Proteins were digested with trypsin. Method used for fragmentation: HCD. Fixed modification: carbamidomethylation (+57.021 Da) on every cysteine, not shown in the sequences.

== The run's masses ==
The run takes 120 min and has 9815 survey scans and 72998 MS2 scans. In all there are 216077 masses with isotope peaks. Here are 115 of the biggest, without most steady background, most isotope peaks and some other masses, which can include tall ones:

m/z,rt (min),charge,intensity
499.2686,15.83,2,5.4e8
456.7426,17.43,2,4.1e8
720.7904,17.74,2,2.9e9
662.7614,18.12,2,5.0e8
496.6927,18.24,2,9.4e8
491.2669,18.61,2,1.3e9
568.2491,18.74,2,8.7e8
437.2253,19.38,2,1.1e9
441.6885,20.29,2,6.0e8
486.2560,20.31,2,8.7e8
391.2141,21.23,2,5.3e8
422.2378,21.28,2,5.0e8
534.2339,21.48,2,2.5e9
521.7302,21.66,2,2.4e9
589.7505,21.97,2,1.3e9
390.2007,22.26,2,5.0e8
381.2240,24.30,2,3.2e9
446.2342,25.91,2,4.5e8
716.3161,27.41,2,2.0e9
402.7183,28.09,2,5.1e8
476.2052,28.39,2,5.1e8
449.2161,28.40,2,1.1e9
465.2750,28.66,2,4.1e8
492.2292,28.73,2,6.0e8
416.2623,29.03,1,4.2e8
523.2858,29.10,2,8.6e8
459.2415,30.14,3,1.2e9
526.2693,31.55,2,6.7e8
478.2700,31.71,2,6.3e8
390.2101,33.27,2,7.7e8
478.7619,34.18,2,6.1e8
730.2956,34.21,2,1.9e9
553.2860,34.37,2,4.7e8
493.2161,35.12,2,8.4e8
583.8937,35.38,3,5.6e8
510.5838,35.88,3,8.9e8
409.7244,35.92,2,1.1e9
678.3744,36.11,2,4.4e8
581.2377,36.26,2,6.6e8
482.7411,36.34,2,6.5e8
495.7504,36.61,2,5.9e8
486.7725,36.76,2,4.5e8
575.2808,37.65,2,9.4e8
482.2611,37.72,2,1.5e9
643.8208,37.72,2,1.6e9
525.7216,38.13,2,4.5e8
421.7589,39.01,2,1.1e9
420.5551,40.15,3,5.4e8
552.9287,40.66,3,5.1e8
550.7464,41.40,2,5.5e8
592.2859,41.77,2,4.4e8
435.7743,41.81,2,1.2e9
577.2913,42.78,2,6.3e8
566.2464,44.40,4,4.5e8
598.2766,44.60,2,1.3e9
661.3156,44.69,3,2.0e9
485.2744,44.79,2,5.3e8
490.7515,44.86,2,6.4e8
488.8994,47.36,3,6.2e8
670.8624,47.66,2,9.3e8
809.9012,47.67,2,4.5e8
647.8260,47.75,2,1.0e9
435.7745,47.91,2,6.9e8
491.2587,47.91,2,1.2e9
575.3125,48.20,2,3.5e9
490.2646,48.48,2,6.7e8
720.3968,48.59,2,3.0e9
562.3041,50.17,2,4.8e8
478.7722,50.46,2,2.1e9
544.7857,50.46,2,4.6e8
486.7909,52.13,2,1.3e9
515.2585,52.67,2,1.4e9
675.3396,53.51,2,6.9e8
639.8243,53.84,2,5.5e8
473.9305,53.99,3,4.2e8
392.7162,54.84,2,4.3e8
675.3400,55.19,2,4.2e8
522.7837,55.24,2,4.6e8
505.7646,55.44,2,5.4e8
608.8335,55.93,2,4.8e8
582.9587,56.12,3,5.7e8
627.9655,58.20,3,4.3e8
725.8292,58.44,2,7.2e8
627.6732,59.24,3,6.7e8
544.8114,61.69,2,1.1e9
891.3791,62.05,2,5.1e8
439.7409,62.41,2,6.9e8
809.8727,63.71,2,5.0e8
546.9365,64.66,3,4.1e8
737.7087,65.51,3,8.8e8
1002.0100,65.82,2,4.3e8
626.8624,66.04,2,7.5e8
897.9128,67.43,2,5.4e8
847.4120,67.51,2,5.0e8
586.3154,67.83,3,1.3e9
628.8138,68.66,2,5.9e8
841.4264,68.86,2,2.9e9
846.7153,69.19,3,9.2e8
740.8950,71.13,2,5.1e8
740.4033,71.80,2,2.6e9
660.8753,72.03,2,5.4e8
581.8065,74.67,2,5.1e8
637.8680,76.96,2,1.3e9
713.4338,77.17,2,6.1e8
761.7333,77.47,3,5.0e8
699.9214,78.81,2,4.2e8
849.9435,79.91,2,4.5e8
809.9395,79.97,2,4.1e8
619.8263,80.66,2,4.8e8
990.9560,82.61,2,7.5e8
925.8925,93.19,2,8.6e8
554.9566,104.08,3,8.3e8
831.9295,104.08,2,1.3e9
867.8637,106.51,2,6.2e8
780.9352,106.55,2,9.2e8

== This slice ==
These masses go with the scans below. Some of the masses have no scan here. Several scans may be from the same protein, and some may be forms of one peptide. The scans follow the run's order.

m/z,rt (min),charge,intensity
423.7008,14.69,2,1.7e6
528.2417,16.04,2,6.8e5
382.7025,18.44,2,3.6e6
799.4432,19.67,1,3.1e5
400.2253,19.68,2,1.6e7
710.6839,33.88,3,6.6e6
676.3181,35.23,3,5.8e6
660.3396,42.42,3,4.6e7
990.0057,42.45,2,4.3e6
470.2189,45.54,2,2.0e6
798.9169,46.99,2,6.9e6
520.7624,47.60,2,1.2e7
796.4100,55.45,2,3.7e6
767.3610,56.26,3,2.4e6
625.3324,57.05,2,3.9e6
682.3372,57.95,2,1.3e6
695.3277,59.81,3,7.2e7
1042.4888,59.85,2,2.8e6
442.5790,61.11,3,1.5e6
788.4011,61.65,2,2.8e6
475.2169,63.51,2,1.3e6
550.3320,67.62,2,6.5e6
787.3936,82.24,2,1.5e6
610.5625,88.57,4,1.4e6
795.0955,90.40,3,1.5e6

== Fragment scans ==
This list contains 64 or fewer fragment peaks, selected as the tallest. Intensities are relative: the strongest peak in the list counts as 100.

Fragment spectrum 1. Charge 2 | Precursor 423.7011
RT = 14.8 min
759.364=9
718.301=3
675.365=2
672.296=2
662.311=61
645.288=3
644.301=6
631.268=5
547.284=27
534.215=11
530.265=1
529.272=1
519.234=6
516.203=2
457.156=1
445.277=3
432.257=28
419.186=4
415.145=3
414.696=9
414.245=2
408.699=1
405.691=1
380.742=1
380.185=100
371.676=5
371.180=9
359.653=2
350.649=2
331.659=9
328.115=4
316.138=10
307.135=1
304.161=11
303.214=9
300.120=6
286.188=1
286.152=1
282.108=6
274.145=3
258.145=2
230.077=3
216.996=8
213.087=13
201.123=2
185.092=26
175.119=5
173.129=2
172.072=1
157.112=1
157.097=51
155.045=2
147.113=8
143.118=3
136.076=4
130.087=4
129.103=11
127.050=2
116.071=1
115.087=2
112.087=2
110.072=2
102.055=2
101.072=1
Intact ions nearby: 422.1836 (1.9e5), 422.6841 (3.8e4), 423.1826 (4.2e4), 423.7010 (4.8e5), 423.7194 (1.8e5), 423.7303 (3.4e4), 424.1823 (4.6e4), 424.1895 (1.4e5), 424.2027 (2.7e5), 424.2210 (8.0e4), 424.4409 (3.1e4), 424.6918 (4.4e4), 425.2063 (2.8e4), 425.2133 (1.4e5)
Peaks accounted for:
imm E: 102.055
imm R-NH3: 112.087
y1-H2O: 129.103
y1-NH3: 130.087
y1: 147.113
a2: 157.097
b2: 185.092
internal PD: 213.087
y4 2+: 274.145
b3-H2O: 282.108
internal ER: 286.152
y2-NH3: 286.188
b3: 300.120
y2: 303.214
internal PDD: 328.115
y5 2+: 331.659
b6 2+: 350.649
y6-H2O 2+: 371.180
y6-NH3 2+: 371.676
y6 2+: 380.185
y3-H2O: 414.245
precursor-H2O 2+: 414.696
b4: 415.145
y3: 432.257
internal PDDE: 457.156
internal DDER: 516.203
y4-H2O: 529.272
y4: 547.284
y5-H2O: 644.301
y5-NH3: 645.288
y5: 662.311
y6: 759.364
Sequence: SPDDERK, very high, 99%

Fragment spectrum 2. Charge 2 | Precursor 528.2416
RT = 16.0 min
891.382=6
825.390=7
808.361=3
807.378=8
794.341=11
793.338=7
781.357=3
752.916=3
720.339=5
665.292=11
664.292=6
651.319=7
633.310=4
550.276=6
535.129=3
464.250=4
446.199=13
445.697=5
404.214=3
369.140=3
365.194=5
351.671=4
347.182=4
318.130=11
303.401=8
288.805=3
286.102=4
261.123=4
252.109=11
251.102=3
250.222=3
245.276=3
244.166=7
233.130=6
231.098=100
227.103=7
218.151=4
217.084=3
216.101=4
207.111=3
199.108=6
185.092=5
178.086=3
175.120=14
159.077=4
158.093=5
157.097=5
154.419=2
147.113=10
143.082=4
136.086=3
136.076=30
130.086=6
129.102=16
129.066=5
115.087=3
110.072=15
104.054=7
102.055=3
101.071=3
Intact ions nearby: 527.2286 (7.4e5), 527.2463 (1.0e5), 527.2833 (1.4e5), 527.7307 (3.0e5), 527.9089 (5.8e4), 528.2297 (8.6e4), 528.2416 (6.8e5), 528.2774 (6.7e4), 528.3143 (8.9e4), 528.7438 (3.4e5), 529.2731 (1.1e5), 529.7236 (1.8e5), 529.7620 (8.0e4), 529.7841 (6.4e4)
Peaks accounted for:
imm Q: 101.071
imm H: 110.072
internal SP-CO: 157.097
internal SP: 185.092
y2: 231.098
b2: 252.109
y3: 318.130
b3-H2O: 347.182
b3: 365.194
b5: 550.276
b6-H2O: 633.310
b6: 651.319
b7-H2O: 720.339
b8-H2O: 807.378
b8-NH3: 808.361
b8: 825.390
Sequence: HNIGQTSSPD, very high, 99%

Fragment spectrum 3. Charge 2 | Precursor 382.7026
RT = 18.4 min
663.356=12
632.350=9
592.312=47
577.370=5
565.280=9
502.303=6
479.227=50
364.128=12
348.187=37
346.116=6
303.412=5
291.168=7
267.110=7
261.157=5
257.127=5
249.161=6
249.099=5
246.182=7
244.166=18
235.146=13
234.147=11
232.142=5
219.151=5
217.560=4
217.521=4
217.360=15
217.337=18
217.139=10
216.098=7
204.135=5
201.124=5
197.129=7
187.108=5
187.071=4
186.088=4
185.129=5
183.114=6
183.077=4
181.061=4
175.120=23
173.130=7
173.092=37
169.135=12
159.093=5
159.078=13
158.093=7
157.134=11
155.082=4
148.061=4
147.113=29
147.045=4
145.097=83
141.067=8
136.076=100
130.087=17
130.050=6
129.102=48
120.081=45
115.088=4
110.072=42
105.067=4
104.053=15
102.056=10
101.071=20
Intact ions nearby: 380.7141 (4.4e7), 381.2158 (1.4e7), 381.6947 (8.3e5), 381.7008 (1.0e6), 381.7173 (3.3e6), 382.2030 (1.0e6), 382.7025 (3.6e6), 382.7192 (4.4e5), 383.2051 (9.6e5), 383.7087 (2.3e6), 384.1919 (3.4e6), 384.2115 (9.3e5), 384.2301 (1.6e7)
Peaks accounted for:
imm M: 104.053
y1-H2O: 129.102
y1-NH3: 130.087
a2: 145.097
y1: 147.113
b2-H2O: 155.082
b2: 173.092
y2: 234.147
y3: 291.168
y4: 348.187
y5: 479.227
y6: 592.312
y7: 663.356
Sequence: TAIMGGSK, very high, 99%

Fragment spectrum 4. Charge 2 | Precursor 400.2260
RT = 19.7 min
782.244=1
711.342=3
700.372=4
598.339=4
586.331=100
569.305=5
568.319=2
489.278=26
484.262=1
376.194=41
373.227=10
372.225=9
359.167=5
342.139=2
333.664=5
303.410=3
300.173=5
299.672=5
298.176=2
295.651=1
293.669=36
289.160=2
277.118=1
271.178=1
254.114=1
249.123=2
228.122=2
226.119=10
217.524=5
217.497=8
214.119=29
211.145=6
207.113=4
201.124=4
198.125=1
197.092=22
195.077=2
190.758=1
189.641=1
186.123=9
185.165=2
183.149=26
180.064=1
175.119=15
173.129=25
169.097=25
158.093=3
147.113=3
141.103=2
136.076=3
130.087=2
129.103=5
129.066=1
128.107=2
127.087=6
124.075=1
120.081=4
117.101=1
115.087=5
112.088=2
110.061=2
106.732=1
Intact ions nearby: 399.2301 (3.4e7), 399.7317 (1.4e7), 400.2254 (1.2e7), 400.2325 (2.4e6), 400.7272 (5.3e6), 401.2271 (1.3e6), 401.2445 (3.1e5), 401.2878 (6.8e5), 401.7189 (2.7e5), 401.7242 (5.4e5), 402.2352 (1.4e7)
Peaks accounted for:
imm R-NH3: 112.088
y1-NH3: 158.093
internal IS-CO: 173.129
y1: 175.119
internal PI-CO: 183.149
a2: 186.123
b2-NH3: 197.092
internal IS: 201.124
internal PI: 211.145
b2: 214.119
y2: 289.160
y5 2+: 293.669
internal PIS: 298.176
y3-NH3: 359.167
y3: 376.194
y4: 489.278
y5-H2O: 568.319
y5-NH3: 569.305
y5: 586.331
y6: 700.372
Sequence: VNPISNR, high, 95%

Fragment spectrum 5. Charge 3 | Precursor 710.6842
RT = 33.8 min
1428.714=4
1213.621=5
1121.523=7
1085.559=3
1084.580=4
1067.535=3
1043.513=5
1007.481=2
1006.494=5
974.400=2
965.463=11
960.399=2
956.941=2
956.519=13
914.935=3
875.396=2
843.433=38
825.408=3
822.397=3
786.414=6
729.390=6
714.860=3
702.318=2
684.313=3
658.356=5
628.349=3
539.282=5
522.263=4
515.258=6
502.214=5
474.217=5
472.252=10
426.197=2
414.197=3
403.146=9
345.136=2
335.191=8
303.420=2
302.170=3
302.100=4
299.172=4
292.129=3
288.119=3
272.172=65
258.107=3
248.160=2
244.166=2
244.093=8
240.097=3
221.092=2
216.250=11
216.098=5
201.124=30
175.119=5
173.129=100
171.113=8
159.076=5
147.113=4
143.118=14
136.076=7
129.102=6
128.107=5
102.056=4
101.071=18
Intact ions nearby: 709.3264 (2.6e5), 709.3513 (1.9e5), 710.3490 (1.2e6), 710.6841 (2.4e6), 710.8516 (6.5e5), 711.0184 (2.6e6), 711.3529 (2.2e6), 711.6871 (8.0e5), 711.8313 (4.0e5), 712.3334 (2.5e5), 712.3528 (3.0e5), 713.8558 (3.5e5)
Peaks accounted for:
imm Q: 101.071
imm E: 102.056
y1-H2O: 129.102
internal LG-CO: 143.118
y1: 147.113
internal TG: 159.076
internal LG: 171.113
a2: 173.129
b2: 201.124
internal SQ: 216.098
internal E(me)N-H2O: 240.097
y2: 248.160
internal E(me)N: 258.107
internal TGE: 288.119
internal LGGA: 299.172
internal GED: 302.100
b3: 302.170
y3: 335.191
internal TGED: 403.146
y4: 472.252
y6: 658.356
b7-H2O: 684.313
y14 2+: 714.860
y7: 729.390
y8: 786.414
y9: 843.433
y18 2+: 914.935
y10: 956.519
y19-NH3 2+: 956.941
y19 2+: 965.463
y20-NH3 2+: 1006.494
y12: 1213.621
y14: 1428.714
Sequence: TVTGEDVSQE(me)NLGGASVHSTK, low, 60%

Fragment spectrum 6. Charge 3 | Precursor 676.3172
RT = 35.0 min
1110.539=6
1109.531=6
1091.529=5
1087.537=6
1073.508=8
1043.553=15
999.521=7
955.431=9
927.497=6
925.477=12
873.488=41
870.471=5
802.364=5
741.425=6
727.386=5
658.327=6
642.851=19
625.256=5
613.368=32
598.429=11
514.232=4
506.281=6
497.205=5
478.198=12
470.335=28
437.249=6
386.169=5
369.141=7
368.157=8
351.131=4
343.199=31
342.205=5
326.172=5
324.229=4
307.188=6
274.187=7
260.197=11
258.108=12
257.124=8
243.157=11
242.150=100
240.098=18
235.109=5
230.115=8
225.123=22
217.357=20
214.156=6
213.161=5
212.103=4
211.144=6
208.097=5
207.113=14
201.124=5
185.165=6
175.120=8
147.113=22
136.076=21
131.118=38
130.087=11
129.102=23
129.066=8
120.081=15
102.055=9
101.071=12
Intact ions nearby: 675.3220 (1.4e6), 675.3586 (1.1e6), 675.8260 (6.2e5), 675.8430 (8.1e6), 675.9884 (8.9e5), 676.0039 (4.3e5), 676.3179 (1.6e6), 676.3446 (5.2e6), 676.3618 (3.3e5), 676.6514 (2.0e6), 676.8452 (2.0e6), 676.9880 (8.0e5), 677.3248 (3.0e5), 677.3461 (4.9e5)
Peaks accounted for:
imm Q: 101.071
a1: 102.055
y1: 175.120
a2: 230.115
b2-H2O: 240.098
b2: 258.108
y2: 274.187
y5 2+: 307.188
b3-H2O: 368.157
b3-NH3: 369.141
b3: 386.169
b4-NH3: 497.205
b4: 514.232
y5: 613.368
b5-H2O: 625.256
y6: 741.425
y7: 870.471
y8: 999.521
y9-NH3: 1110.539
Sequence: EQQQEEQQEEQPLEVR, very high, 99%

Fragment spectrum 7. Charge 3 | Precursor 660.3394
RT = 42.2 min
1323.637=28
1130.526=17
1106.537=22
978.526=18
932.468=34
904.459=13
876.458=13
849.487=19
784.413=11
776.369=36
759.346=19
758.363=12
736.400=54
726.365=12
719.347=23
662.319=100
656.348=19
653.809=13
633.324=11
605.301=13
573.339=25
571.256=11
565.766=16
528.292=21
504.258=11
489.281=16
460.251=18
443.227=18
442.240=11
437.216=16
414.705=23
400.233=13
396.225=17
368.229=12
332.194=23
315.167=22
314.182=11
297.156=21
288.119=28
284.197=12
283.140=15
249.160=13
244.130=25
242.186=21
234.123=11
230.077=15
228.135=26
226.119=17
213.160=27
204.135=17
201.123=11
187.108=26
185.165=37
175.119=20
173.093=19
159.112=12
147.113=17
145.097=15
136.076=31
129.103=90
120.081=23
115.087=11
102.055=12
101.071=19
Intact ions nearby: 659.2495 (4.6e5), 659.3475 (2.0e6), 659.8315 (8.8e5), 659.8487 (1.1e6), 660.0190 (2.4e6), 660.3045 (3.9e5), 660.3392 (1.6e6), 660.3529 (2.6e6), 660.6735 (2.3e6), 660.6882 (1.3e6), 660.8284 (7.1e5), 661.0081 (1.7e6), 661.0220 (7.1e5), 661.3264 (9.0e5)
Peaks accounted for:
imm Q: 101.071
imm E: 102.055
y1-H2O: 129.103
imm Y: 136.076
y1: 147.113
y2-NH3: 187.108
y2: 204.135
internal GPQ: 283.140
y3-H2O: 314.182
y3-NH3: 315.167
y3: 332.194
b8 2+: 437.216
y4-H2O: 442.240
y4-NH3: 443.227
y4: 460.251
b4: 504.258
b10 2+: 565.766
y5: 573.339
b5: 605.301
b6: 719.347
y6: 736.400
b7-H2O: 758.363
b7-NH3: 759.346
b7: 776.369
y7: 849.487
y8: 978.526
b10: 1130.526
Sequence: RPSYTNGPQEIYIQQGK, very high, 99%

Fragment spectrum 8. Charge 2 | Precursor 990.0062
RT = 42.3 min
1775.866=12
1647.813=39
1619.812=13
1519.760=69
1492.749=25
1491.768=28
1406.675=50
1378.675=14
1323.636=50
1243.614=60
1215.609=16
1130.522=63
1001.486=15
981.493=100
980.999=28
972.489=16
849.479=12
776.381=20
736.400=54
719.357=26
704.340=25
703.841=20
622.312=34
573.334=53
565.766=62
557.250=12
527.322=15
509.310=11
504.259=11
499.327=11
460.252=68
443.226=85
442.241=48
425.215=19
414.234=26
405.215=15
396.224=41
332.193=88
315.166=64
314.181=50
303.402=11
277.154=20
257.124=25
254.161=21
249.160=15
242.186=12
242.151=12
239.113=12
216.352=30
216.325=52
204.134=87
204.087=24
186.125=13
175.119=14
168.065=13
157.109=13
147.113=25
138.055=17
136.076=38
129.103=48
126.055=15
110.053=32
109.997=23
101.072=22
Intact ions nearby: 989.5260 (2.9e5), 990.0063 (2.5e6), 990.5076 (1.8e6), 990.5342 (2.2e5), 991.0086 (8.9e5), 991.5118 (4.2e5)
The same neutral mass as scan 7, at another charge and at about the same time. The peaks in common include that scan's b10 2+, y1, y2, y3, y4, y5, y6 and y7.
Peaks accounted for:
imm Q: 101.072
y1-H2O: 129.103
imm Y: 136.076
y1: 147.113
y2-H2O: 186.125
y2: 204.134
internal IQ: 242.151
internal IY-CO: 249.160
b2: 254.161
internal QQ: 257.124
internal IY: 277.154
y3-H2O: 314.181
y3-NH3: 315.166
y3: 332.193
internal YIQ: 405.215
y4-H2O: 442.241
y4-NH3: 443.226
y4: 460.252
b4: 504.259
b10-NH3 2+: 557.250
b10 2+: 565.766
y5: 573.334
b11 2+: 622.312
b12 2+: 703.841
b12 2+ isotope: 704.340
b6: 719.357
y6: 736.400
b7: 776.381
y7: 849.479
precursor-H2O 2+: 980.999
precursor-NH3 2+: 981.493
b9: 1001.486
b10: 1130.522
a11: 1215.609
b11: 1243.614
a12: 1378.675
b12: 1406.675
a13: 1491.768
b13: 1519.760
a14: 1619.812
b14: 1647.813
b15: 1775.866
Sequence: RPSYTNGPQEIYIQQGK, very high, 99%

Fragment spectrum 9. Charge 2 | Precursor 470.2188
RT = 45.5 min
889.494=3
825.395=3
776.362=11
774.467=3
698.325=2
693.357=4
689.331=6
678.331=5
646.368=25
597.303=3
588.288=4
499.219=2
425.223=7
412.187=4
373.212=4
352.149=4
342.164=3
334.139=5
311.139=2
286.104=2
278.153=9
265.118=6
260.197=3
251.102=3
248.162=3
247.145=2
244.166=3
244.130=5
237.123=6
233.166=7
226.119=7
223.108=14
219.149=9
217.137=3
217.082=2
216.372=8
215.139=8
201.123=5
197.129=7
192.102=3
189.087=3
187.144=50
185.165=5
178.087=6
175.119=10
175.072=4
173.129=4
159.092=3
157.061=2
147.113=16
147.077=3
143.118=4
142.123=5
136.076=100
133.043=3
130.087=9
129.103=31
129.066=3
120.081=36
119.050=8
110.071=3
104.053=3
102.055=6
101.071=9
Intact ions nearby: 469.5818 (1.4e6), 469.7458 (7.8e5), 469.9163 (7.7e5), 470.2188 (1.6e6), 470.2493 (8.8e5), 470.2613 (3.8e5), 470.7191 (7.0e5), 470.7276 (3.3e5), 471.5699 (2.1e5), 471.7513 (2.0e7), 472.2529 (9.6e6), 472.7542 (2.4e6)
Peaks accounted for:
imm M: 104.053
imm F: 120.081
y1-H2O: 129.103
y1-NH3: 130.087
imm Y: 136.076
y1: 147.113
internal ST: 189.087
a2: 223.108
internal TY-CO: 237.123
b2: 251.102
internal TY: 265.118
y2: 278.153
internal YF: 311.139
b3-H2O: 334.139
b3: 352.149
internal TYF: 412.187
y3: 425.223
internal STYF: 499.219
y4: 588.288
y5: 689.331
y6: 776.362
Sequence: YSTYFMK, very high, 99%

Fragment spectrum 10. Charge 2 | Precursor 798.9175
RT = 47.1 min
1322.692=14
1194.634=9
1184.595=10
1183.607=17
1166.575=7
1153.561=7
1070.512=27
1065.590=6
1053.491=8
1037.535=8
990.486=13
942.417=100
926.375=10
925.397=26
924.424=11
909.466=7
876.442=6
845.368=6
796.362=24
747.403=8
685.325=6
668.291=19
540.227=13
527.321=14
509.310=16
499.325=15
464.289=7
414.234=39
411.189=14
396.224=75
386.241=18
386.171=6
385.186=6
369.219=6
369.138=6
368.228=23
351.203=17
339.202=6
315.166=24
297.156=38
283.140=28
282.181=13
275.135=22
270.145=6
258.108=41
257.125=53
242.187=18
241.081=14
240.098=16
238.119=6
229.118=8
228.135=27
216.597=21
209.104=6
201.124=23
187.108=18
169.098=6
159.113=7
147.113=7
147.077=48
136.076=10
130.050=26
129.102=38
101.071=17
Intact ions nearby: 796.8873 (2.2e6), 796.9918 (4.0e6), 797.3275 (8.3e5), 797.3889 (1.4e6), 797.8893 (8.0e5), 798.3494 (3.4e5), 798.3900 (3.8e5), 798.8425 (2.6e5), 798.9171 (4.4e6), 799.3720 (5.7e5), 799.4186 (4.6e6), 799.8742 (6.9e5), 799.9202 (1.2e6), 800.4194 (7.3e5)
Peaks accounted for:
imm Q: 101.071
y1-NH3: 130.050
y1: 147.077
internal SV-CO: 159.113
internal SV-H2O: 169.098
internal SV: 187.108
internal LS: 201.124
b3: 228.135
internal IK: 242.187
y2-H2O: 257.125
y2-NH3: 258.108
y2: 275.135
b4-H2O: 297.156
b4: 315.166
b8-NH3 2+: 368.228
y3-H2O: 385.186
y3-NH3: 386.171
a5: 386.241
b5-H2O: 396.224
internal PPTD: 411.189
b5: 414.234
a6: 499.325
b6-H2O: 509.310
b6: 527.321
internal PPTDE: 540.227
internal PPTDEQ: 668.291
y7: 845.368
y8-NH3: 925.397
y8: 942.417
y9-NH3: 1053.491
b11: 1065.590
y9: 1070.512
y10-NH3: 1166.575
y10: 1183.607
b12: 1194.634
b13: 1322.692
Sequence: GGLSVIKPPTDEQQQ, very high, 99%

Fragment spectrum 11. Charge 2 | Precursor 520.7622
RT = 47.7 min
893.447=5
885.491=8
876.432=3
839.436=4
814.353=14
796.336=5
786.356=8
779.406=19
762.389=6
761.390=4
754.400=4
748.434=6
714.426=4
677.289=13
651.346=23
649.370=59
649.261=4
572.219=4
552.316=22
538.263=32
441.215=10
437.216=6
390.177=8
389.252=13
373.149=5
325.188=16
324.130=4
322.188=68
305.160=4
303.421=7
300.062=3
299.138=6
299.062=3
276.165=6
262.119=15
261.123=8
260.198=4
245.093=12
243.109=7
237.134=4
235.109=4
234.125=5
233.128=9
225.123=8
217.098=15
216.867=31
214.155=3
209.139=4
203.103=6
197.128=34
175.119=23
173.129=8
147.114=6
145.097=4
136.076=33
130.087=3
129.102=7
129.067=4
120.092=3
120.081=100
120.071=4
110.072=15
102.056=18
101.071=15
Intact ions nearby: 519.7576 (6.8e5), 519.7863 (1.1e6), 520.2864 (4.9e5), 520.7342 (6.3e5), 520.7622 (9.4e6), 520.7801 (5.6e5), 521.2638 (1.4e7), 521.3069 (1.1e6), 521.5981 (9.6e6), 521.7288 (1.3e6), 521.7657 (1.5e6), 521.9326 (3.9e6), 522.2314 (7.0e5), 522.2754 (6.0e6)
Peaks accounted for:
imm Q: 101.071
imm F: 120.081
y1: 175.119
a2: 234.125
internal NQ: 243.109
b2-NH3: 245.093
y4-NH3 2+: 261.123
b2: 262.119
y2-NH3: 305.160
y2: 322.188
b3-NH3: 373.149
b3: 390.177
y3: 437.216
y4: 538.263
y5: 651.346
y6-H2O: 761.390
y6: 779.406
y7: 893.447
Sequence: FNQLTDFR, moderate, 75%

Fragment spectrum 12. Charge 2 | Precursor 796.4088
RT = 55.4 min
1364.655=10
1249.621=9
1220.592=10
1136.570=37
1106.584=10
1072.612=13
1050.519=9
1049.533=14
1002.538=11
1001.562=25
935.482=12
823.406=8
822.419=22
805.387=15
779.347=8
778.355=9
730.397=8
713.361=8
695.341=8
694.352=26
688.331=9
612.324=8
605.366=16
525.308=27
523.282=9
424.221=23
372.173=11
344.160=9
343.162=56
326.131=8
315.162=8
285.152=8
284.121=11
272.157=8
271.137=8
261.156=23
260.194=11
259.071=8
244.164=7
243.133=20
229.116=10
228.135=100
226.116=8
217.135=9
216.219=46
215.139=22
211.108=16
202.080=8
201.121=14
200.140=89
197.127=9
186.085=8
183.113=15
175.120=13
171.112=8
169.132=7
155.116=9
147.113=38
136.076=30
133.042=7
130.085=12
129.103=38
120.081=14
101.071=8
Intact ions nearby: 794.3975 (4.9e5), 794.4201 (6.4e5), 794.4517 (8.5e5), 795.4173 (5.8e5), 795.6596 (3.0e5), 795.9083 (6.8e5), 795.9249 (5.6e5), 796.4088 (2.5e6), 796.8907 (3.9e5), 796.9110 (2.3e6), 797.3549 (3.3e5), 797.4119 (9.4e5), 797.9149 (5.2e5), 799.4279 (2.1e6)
Peaks accounted for:
imm Q: 101.071
y1-H2O: 129.103
y1-NH3: 130.085
y1: 147.113
a2: 215.139
b2: 243.133
y2: 260.194
b3: 372.173
y6: 730.397
y9: 1001.562
y10: 1072.612
Sequence: LEEM(ox)AGTIQNDILK selected as M+1, high, 85%

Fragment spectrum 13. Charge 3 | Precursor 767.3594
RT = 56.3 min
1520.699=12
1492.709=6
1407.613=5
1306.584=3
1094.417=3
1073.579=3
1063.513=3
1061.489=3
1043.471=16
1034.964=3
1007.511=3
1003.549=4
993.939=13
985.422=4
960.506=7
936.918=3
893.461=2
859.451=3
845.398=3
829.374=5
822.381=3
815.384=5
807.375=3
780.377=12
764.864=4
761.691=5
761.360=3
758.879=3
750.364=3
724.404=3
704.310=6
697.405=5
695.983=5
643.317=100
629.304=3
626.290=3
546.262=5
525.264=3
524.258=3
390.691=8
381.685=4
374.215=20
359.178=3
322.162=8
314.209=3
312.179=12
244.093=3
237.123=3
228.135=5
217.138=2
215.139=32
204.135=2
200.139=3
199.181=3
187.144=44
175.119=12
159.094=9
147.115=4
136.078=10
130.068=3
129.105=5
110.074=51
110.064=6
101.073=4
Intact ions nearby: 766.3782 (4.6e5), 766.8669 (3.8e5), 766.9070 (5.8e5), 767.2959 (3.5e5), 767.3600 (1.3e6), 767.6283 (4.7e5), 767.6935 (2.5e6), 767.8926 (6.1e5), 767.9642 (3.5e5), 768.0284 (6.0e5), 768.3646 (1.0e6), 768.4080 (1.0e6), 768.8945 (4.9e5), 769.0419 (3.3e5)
Peaks accounted for:
imm H: 110.074
imm Y: 136.078
y1: 175.119
a2: 187.144
internal NL-CO: 200.139
b2: 215.139
internal NL: 228.135
internal GDA: 244.093
b3: 314.209
y6 2+: 322.162
y3: 374.215
y7-H2O 2+: 381.685
y7 2+: 390.691
b5-NH3: 525.264
y5: 546.262
y6-NH3: 626.290
y11 2+: 629.304
y6: 643.317
y18 3+: 695.983
b12 2+: 704.310
precursor-H2O 3+: 761.360
precursor-NH3 3+: 761.691
y13 2+: 764.864
y7: 780.377
y14 2+: 822.381
y8: 893.461
y16 2+: 936.918
y17-NH3 2+: 985.422
y17 2+: 993.939
y9: 1007.511
y18-NH3 2+: 1034.964
b9: 1043.471
b12: 1407.613
a13: 1492.709
b13: 1520.699
Sequence: TLVNNDDRDSYNLHPGDAQR, very high, 99%

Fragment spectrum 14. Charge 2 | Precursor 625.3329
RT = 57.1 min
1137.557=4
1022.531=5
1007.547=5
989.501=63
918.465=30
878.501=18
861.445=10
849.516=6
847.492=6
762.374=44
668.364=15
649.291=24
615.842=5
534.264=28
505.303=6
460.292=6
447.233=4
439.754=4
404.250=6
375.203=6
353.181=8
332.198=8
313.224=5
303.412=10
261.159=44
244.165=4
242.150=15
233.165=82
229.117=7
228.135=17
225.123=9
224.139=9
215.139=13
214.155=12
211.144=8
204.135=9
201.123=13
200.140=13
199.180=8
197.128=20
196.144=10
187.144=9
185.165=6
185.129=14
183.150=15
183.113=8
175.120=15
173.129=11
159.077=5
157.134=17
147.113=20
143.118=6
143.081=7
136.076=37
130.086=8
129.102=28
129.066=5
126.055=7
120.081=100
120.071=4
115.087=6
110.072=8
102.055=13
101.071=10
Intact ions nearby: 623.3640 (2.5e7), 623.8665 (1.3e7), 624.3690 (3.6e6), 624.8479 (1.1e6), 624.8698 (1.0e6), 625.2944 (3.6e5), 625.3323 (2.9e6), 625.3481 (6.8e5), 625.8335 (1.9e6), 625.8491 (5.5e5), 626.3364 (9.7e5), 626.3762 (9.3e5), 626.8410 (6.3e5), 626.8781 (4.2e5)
Peaks accounted for:
internal AG-CO: 101.071
imm F: 120.081
internal AG: 129.066
internal LA-CO: 157.134
internal AS: 159.077
y1: 175.120
internal LA: 185.129
internal LD-CO: 201.123
internal AGV: 228.135
internal LD: 229.117
a2: 233.165
internal LAG: 242.150
b2: 261.159
b3: 332.198
y4: 447.233
y5: 534.264
y6: 649.291
y7: 762.374
y8: 861.445
y9: 918.465
y10: 989.501
Sequence: FLAGVLDSNASR, very high, 99%

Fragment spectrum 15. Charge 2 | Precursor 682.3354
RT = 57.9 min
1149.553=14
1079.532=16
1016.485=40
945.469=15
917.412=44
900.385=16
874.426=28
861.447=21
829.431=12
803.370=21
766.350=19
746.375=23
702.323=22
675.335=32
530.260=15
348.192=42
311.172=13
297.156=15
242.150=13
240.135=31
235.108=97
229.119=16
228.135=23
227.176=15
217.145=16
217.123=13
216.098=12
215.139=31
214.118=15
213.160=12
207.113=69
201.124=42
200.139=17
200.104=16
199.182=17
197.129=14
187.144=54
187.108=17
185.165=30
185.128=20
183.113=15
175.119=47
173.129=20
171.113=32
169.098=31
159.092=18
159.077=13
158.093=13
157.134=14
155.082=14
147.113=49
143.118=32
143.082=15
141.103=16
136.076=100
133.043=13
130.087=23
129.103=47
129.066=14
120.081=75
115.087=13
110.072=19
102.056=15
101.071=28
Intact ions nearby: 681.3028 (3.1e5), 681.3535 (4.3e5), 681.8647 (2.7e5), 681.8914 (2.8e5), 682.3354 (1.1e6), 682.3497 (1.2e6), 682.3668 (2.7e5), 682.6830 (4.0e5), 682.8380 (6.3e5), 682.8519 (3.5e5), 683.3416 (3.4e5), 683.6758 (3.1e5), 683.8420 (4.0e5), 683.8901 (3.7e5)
Peaks accounted for:
y1-H2O: 129.103
y1-NH3: 130.087
imm Y: 136.076
y1: 147.113
imm W: 159.092
y2-NH3: 187.108
a2: 207.113
internal GTG: 216.098
b2: 235.108
b3: 348.192
y7: 702.323
y8: 803.370
y9-NH3: 900.385
y9: 917.412
y10: 1016.485
Sequence: AYLVNTGWN(-nh3)GTGK, low, 45%

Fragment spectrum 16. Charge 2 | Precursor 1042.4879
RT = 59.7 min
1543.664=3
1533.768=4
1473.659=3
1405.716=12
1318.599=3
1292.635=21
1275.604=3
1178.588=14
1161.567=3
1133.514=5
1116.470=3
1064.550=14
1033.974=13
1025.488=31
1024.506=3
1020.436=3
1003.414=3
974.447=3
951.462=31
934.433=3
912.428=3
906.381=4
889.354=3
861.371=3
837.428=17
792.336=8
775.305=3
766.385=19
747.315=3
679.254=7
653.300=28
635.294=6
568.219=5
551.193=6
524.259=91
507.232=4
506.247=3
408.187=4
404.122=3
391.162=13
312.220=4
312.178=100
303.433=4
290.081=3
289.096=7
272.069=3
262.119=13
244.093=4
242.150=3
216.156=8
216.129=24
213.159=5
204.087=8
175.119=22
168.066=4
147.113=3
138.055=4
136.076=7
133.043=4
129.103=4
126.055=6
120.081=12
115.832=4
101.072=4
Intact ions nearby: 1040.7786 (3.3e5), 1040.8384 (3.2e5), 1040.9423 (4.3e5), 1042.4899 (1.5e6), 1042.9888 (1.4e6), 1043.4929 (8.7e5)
Peaks accounted for:
imm Q: 101.072
imm F: 120.081
imm C(cam): 133.043
y1: 175.119
internal QL: 242.150
internal NE: 244.093
b2: 262.119
internal EC-H2O: 272.069
internal CQ: 289.096
internal EC: 290.081
y2: 312.178
b3: 391.162
internal NEC: 404.122
y4-H2O: 506.247
y4-NH3: 507.232
y4: 524.259
b4: 551.193
y5-H2O: 635.294
y5: 653.300
b5: 679.254
y6: 766.385
b6-NH3: 775.305
b6: 792.336
y7: 837.428
b7-NH3: 889.354
b7: 906.381
y8-NH3: 934.433
y8: 951.462
precursor-NH3 2+: 1033.974
y9: 1064.550
b9-NH3: 1116.470
b9: 1133.514
y10-NH3: 1161.567
y10: 1178.588
y11-NH3: 1275.604
y11: 1292.635
b11: 1318.599
y12: 1405.716
y13: 1533.768
Sequence: FNECQLNNLNALEPDHR, very high, 99%

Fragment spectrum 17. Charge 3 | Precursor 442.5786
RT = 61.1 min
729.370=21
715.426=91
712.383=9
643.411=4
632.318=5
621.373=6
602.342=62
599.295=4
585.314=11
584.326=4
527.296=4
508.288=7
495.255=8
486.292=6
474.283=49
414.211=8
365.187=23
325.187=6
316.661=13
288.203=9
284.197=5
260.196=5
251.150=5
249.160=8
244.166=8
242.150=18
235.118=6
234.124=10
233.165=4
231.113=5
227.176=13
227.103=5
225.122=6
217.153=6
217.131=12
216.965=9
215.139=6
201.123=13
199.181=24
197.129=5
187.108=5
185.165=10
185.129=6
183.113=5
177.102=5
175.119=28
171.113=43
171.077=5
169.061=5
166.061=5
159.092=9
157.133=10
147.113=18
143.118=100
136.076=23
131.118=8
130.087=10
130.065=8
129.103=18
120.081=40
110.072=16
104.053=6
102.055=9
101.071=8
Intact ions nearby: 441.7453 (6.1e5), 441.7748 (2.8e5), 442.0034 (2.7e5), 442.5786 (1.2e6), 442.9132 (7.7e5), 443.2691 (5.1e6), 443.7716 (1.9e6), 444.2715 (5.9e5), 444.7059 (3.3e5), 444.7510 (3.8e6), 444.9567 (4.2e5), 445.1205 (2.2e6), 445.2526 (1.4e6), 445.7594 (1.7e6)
Peaks accounted for:
a1: 102.055
imm H: 110.072
imm F: 120.081
y1-H2O: 129.103
y1-NH3: 130.087
y1: 147.113
b2-H2O: 169.061
y5 2+: 316.661
y6 2+: 365.187
y4: 495.255
y5: 632.318
y6: 729.370
Sequence: EGALLLPHFNSK, low, 60%

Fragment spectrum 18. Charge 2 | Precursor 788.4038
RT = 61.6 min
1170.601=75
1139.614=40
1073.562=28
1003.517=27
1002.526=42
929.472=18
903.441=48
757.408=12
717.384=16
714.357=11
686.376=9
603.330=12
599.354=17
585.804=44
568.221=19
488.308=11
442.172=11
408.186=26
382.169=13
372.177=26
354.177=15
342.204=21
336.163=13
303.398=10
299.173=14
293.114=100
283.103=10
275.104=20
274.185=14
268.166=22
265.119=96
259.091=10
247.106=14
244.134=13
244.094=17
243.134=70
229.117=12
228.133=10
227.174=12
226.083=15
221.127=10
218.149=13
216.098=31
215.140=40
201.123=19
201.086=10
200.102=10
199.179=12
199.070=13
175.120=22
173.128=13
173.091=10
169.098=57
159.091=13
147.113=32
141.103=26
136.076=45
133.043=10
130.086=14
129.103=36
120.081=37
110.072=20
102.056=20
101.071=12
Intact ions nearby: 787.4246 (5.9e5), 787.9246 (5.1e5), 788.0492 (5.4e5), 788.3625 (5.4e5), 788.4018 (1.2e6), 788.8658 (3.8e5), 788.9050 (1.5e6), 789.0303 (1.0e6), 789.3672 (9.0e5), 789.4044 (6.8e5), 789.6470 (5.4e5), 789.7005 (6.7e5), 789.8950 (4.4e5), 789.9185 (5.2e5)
Peaks accounted for:
imm Q: 101.071
imm E: 102.056
y1-H2O: 129.103
y1-NH3: 130.086
y1: 147.113
a2: 215.140
b2: 243.134
b3: 372.177
y4: 488.308
y5: 603.330
Sequence: LEEMAGTIQN(deam)DILK, moderate, 70%

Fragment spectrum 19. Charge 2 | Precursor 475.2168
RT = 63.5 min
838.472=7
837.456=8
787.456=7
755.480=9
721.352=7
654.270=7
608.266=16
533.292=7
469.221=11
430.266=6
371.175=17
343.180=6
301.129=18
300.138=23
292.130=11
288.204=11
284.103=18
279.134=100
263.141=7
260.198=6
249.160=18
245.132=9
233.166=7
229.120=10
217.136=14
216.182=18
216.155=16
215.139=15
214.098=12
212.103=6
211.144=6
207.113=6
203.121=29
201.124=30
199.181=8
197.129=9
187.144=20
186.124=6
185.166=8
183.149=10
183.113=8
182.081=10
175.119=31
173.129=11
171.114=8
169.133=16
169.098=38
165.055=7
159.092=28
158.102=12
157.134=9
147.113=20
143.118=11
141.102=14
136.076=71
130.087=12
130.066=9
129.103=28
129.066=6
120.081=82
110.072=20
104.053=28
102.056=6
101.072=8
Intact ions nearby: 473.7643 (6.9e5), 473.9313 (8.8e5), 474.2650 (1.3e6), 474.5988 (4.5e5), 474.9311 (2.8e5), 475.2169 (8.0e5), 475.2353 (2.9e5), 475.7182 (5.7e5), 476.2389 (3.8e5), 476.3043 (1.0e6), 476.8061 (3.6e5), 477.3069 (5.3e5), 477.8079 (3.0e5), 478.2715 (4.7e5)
Peaks accounted for:
imm M: 104.053
imm Y: 136.076
imm W: 159.092
y1: 182.081
y2: 279.134
b2-NH3: 284.103
internal PAM: 300.138
b2: 301.129
internal PAMA: 371.175
b4: 469.221
b6-NH3: 654.270
Sequence: WNPAMAPY, high, 95%

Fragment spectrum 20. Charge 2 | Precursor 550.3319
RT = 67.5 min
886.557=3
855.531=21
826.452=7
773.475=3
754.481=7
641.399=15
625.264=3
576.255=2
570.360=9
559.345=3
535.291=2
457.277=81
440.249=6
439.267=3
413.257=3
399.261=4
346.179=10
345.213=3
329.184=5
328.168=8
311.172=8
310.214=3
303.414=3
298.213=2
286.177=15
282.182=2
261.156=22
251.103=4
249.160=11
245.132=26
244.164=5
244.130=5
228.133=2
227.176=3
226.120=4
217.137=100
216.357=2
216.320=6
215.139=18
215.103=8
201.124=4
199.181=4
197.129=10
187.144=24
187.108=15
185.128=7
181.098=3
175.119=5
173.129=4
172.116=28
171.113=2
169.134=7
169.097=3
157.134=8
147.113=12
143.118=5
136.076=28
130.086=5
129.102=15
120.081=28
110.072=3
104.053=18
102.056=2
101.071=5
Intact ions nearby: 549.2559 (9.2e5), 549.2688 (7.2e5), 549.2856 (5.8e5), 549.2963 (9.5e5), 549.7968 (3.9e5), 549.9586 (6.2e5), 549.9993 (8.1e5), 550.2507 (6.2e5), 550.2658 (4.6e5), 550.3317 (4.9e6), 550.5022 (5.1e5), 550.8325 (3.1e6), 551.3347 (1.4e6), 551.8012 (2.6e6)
Peaks accounted for:
imm M: 104.053
y1-H2O: 129.102
y1-NH3: 130.086
y1: 147.113
internal LA-CO: 157.134
internal PV-CO: 169.134
internal LA: 185.128
internal IT-CO: 187.144
internal PV: 197.129
internal IT: 215.139
a2: 217.137
y2-NH3: 244.130
b2: 245.132
y2: 261.156
internal AIP: 282.182
internal TLA: 286.177
internal LAI: 298.213
internal IPV: 310.214
internal PVN: 311.172
b3-H2O: 328.168
b3: 346.179
internal ITLA: 399.261
y4-H2O: 439.267
y4-NH3: 440.249
y4: 457.277
y5: 570.360
y6: 641.399
y7: 754.481
y8: 855.531
Sequence: MITLAIPVNK, very high, 99%

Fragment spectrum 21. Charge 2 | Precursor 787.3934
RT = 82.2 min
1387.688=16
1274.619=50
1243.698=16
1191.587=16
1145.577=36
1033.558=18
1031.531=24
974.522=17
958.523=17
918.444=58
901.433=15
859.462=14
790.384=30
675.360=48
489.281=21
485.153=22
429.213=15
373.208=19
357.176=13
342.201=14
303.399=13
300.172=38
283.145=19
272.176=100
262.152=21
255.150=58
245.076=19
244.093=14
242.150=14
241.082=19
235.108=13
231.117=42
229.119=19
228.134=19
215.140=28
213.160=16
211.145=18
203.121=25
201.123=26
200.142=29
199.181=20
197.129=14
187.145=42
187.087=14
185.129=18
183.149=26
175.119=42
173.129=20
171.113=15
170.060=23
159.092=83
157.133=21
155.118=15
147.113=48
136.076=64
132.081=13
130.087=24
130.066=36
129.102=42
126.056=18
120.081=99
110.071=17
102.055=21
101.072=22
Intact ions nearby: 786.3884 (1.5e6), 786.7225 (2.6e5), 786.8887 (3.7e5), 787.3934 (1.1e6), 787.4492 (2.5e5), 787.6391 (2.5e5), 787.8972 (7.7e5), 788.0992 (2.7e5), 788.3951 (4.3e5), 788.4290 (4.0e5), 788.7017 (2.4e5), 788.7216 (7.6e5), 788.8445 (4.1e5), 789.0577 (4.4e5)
Peaks accounted for: none made
Sequence: not identified

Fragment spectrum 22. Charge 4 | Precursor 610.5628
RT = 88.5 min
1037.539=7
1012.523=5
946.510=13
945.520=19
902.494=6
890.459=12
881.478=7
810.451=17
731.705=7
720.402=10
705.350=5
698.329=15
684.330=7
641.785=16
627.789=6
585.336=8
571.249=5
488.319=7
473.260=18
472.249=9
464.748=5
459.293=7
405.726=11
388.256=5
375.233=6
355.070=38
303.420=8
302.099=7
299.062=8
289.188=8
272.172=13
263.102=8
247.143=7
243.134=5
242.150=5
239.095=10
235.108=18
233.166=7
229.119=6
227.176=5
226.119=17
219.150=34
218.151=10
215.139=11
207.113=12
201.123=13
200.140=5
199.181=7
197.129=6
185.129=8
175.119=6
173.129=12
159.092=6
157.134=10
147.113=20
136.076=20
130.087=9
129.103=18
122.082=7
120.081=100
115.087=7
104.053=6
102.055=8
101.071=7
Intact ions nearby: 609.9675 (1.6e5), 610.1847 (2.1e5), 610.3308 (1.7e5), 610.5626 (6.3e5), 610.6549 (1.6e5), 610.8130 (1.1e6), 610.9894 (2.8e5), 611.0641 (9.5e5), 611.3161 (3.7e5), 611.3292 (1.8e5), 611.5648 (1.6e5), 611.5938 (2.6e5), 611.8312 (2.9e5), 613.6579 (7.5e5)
Peaks accounted for:
imm Q: 101.071
imm E: 102.055
imm F: 120.081
y1-H2O: 129.103
y1-NH3: 130.087
y1: 147.113
y2-H2O: 200.140
y2-NH3: 201.123
y2: 218.151
a2: 219.150
internal AVA: 242.150
b2: 247.143
y3: 289.188
internal DGE: 302.099
y4: 388.256
y5: 459.293
y9-NH3 2+: 464.748
y9 2+: 473.260
y7: 720.402
y9: 945.520
y18 2+: 946.510
Sequence: VFDGELQEGGVLIVPQNFAVAAK with a calcium ion in place of two protons (+37.947 Da); the site is not settled, low, 40%

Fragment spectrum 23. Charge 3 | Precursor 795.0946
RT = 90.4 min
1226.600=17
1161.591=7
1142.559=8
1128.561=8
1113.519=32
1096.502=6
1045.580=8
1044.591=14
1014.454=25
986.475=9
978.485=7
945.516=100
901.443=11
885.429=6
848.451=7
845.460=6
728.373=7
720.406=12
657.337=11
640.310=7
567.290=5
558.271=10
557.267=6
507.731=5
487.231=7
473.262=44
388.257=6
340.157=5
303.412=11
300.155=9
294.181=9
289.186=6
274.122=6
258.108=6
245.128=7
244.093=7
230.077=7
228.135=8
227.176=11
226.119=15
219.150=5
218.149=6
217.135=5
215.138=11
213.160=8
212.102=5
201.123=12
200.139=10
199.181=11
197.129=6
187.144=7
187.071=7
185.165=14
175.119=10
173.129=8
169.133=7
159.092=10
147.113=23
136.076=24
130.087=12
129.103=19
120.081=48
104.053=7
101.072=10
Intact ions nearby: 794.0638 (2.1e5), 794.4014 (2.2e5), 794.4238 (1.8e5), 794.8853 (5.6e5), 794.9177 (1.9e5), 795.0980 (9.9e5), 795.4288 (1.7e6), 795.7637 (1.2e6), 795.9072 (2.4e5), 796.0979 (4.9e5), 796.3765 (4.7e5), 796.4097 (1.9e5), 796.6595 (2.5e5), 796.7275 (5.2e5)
Peaks accounted for:
imm Q: 101.072
imm F: 120.081
y1-H2O: 129.103
y1-NH3: 130.087
y1: 147.113
internal VP-CO: 169.133
internal VL-CO: 185.165
internal GE: 187.071
internal VP: 197.129
internal LI-CO: 199.181
y2-H2O: 200.139
y2-NH3: 201.123
internal VL: 213.160
y2: 218.149
a2: 219.150
internal PQ: 226.119
internal LI: 227.176
internal EGG: 244.093
internal QE: 258.108
y3: 289.186
internal GEL: 300.155
y4: 388.257
y9 2+: 473.262
internal PQNF: 487.231
internal PQNFA: 558.271
internal PQNFAV: 657.337
y7: 720.406
y8: 848.451
y9: 945.516
b10: 1014.454
y10: 1044.591
b11-NH3: 1096.502
b11: 1113.519
b12: 1226.600
Sequence: VFD(-h2o)GELQEGGVLIVPQNFAVAAK, low, 45%; VFDGE(-h2o)LQEGGVLIVPQNFAVAAK, very low, 20%; VFDGELQE(-h2o)GGVLIVPQNFAVAAK, very low, 20%
These differ only in where the modification sits.

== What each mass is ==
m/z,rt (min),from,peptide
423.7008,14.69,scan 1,SPDDERK
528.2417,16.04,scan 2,HNIGQTSSPD
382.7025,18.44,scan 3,TAIMGGSK
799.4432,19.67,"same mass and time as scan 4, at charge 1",VNPISNR
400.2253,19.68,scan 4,VNPISNR
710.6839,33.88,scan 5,TVTGEDVSQE(me)NLGGASVHSTK (uncertain)
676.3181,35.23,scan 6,EQQQEEQQEEQPLEVR
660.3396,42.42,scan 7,RPSYTNGPQEIYIQQGK
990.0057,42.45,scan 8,RPSYTNGPQEIYIQQGK
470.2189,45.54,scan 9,YSTYFMK
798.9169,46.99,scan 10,GGLSVIKPPTDEQQQ
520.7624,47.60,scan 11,FNQLTDFR (uncertain)
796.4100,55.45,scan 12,LEEM(ox)AGTIQNDILK selected as M+1
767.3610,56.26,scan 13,TLVNNDDRDSYNLHPGDAQR
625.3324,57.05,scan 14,FLAGVLDSNASR
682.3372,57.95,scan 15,AYLVNTGWN(-nh3)GTGK (only a guess)
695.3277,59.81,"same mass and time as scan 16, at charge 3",FNECQLNNLNALEPDHR
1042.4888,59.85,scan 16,FNECQLNNLNALEPDHR
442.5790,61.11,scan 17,EGALLLPHFNSK (uncertain)
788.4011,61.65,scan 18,LEEMAGTIQN(deam)DILK (uncertain)
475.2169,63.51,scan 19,WNPAMAPY
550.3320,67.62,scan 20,MITLAIPVNK
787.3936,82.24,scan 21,not assigned
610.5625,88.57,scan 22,"VFDGELQEGGVLIVPQNFAVAAK and a calcium ion in place of two protons (+37.947 Da), position not fixed by the fragments (only a guess)"
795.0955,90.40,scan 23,VFD(-h2o)GELQEGGVLIVPQNFAVAAK (site uncertain)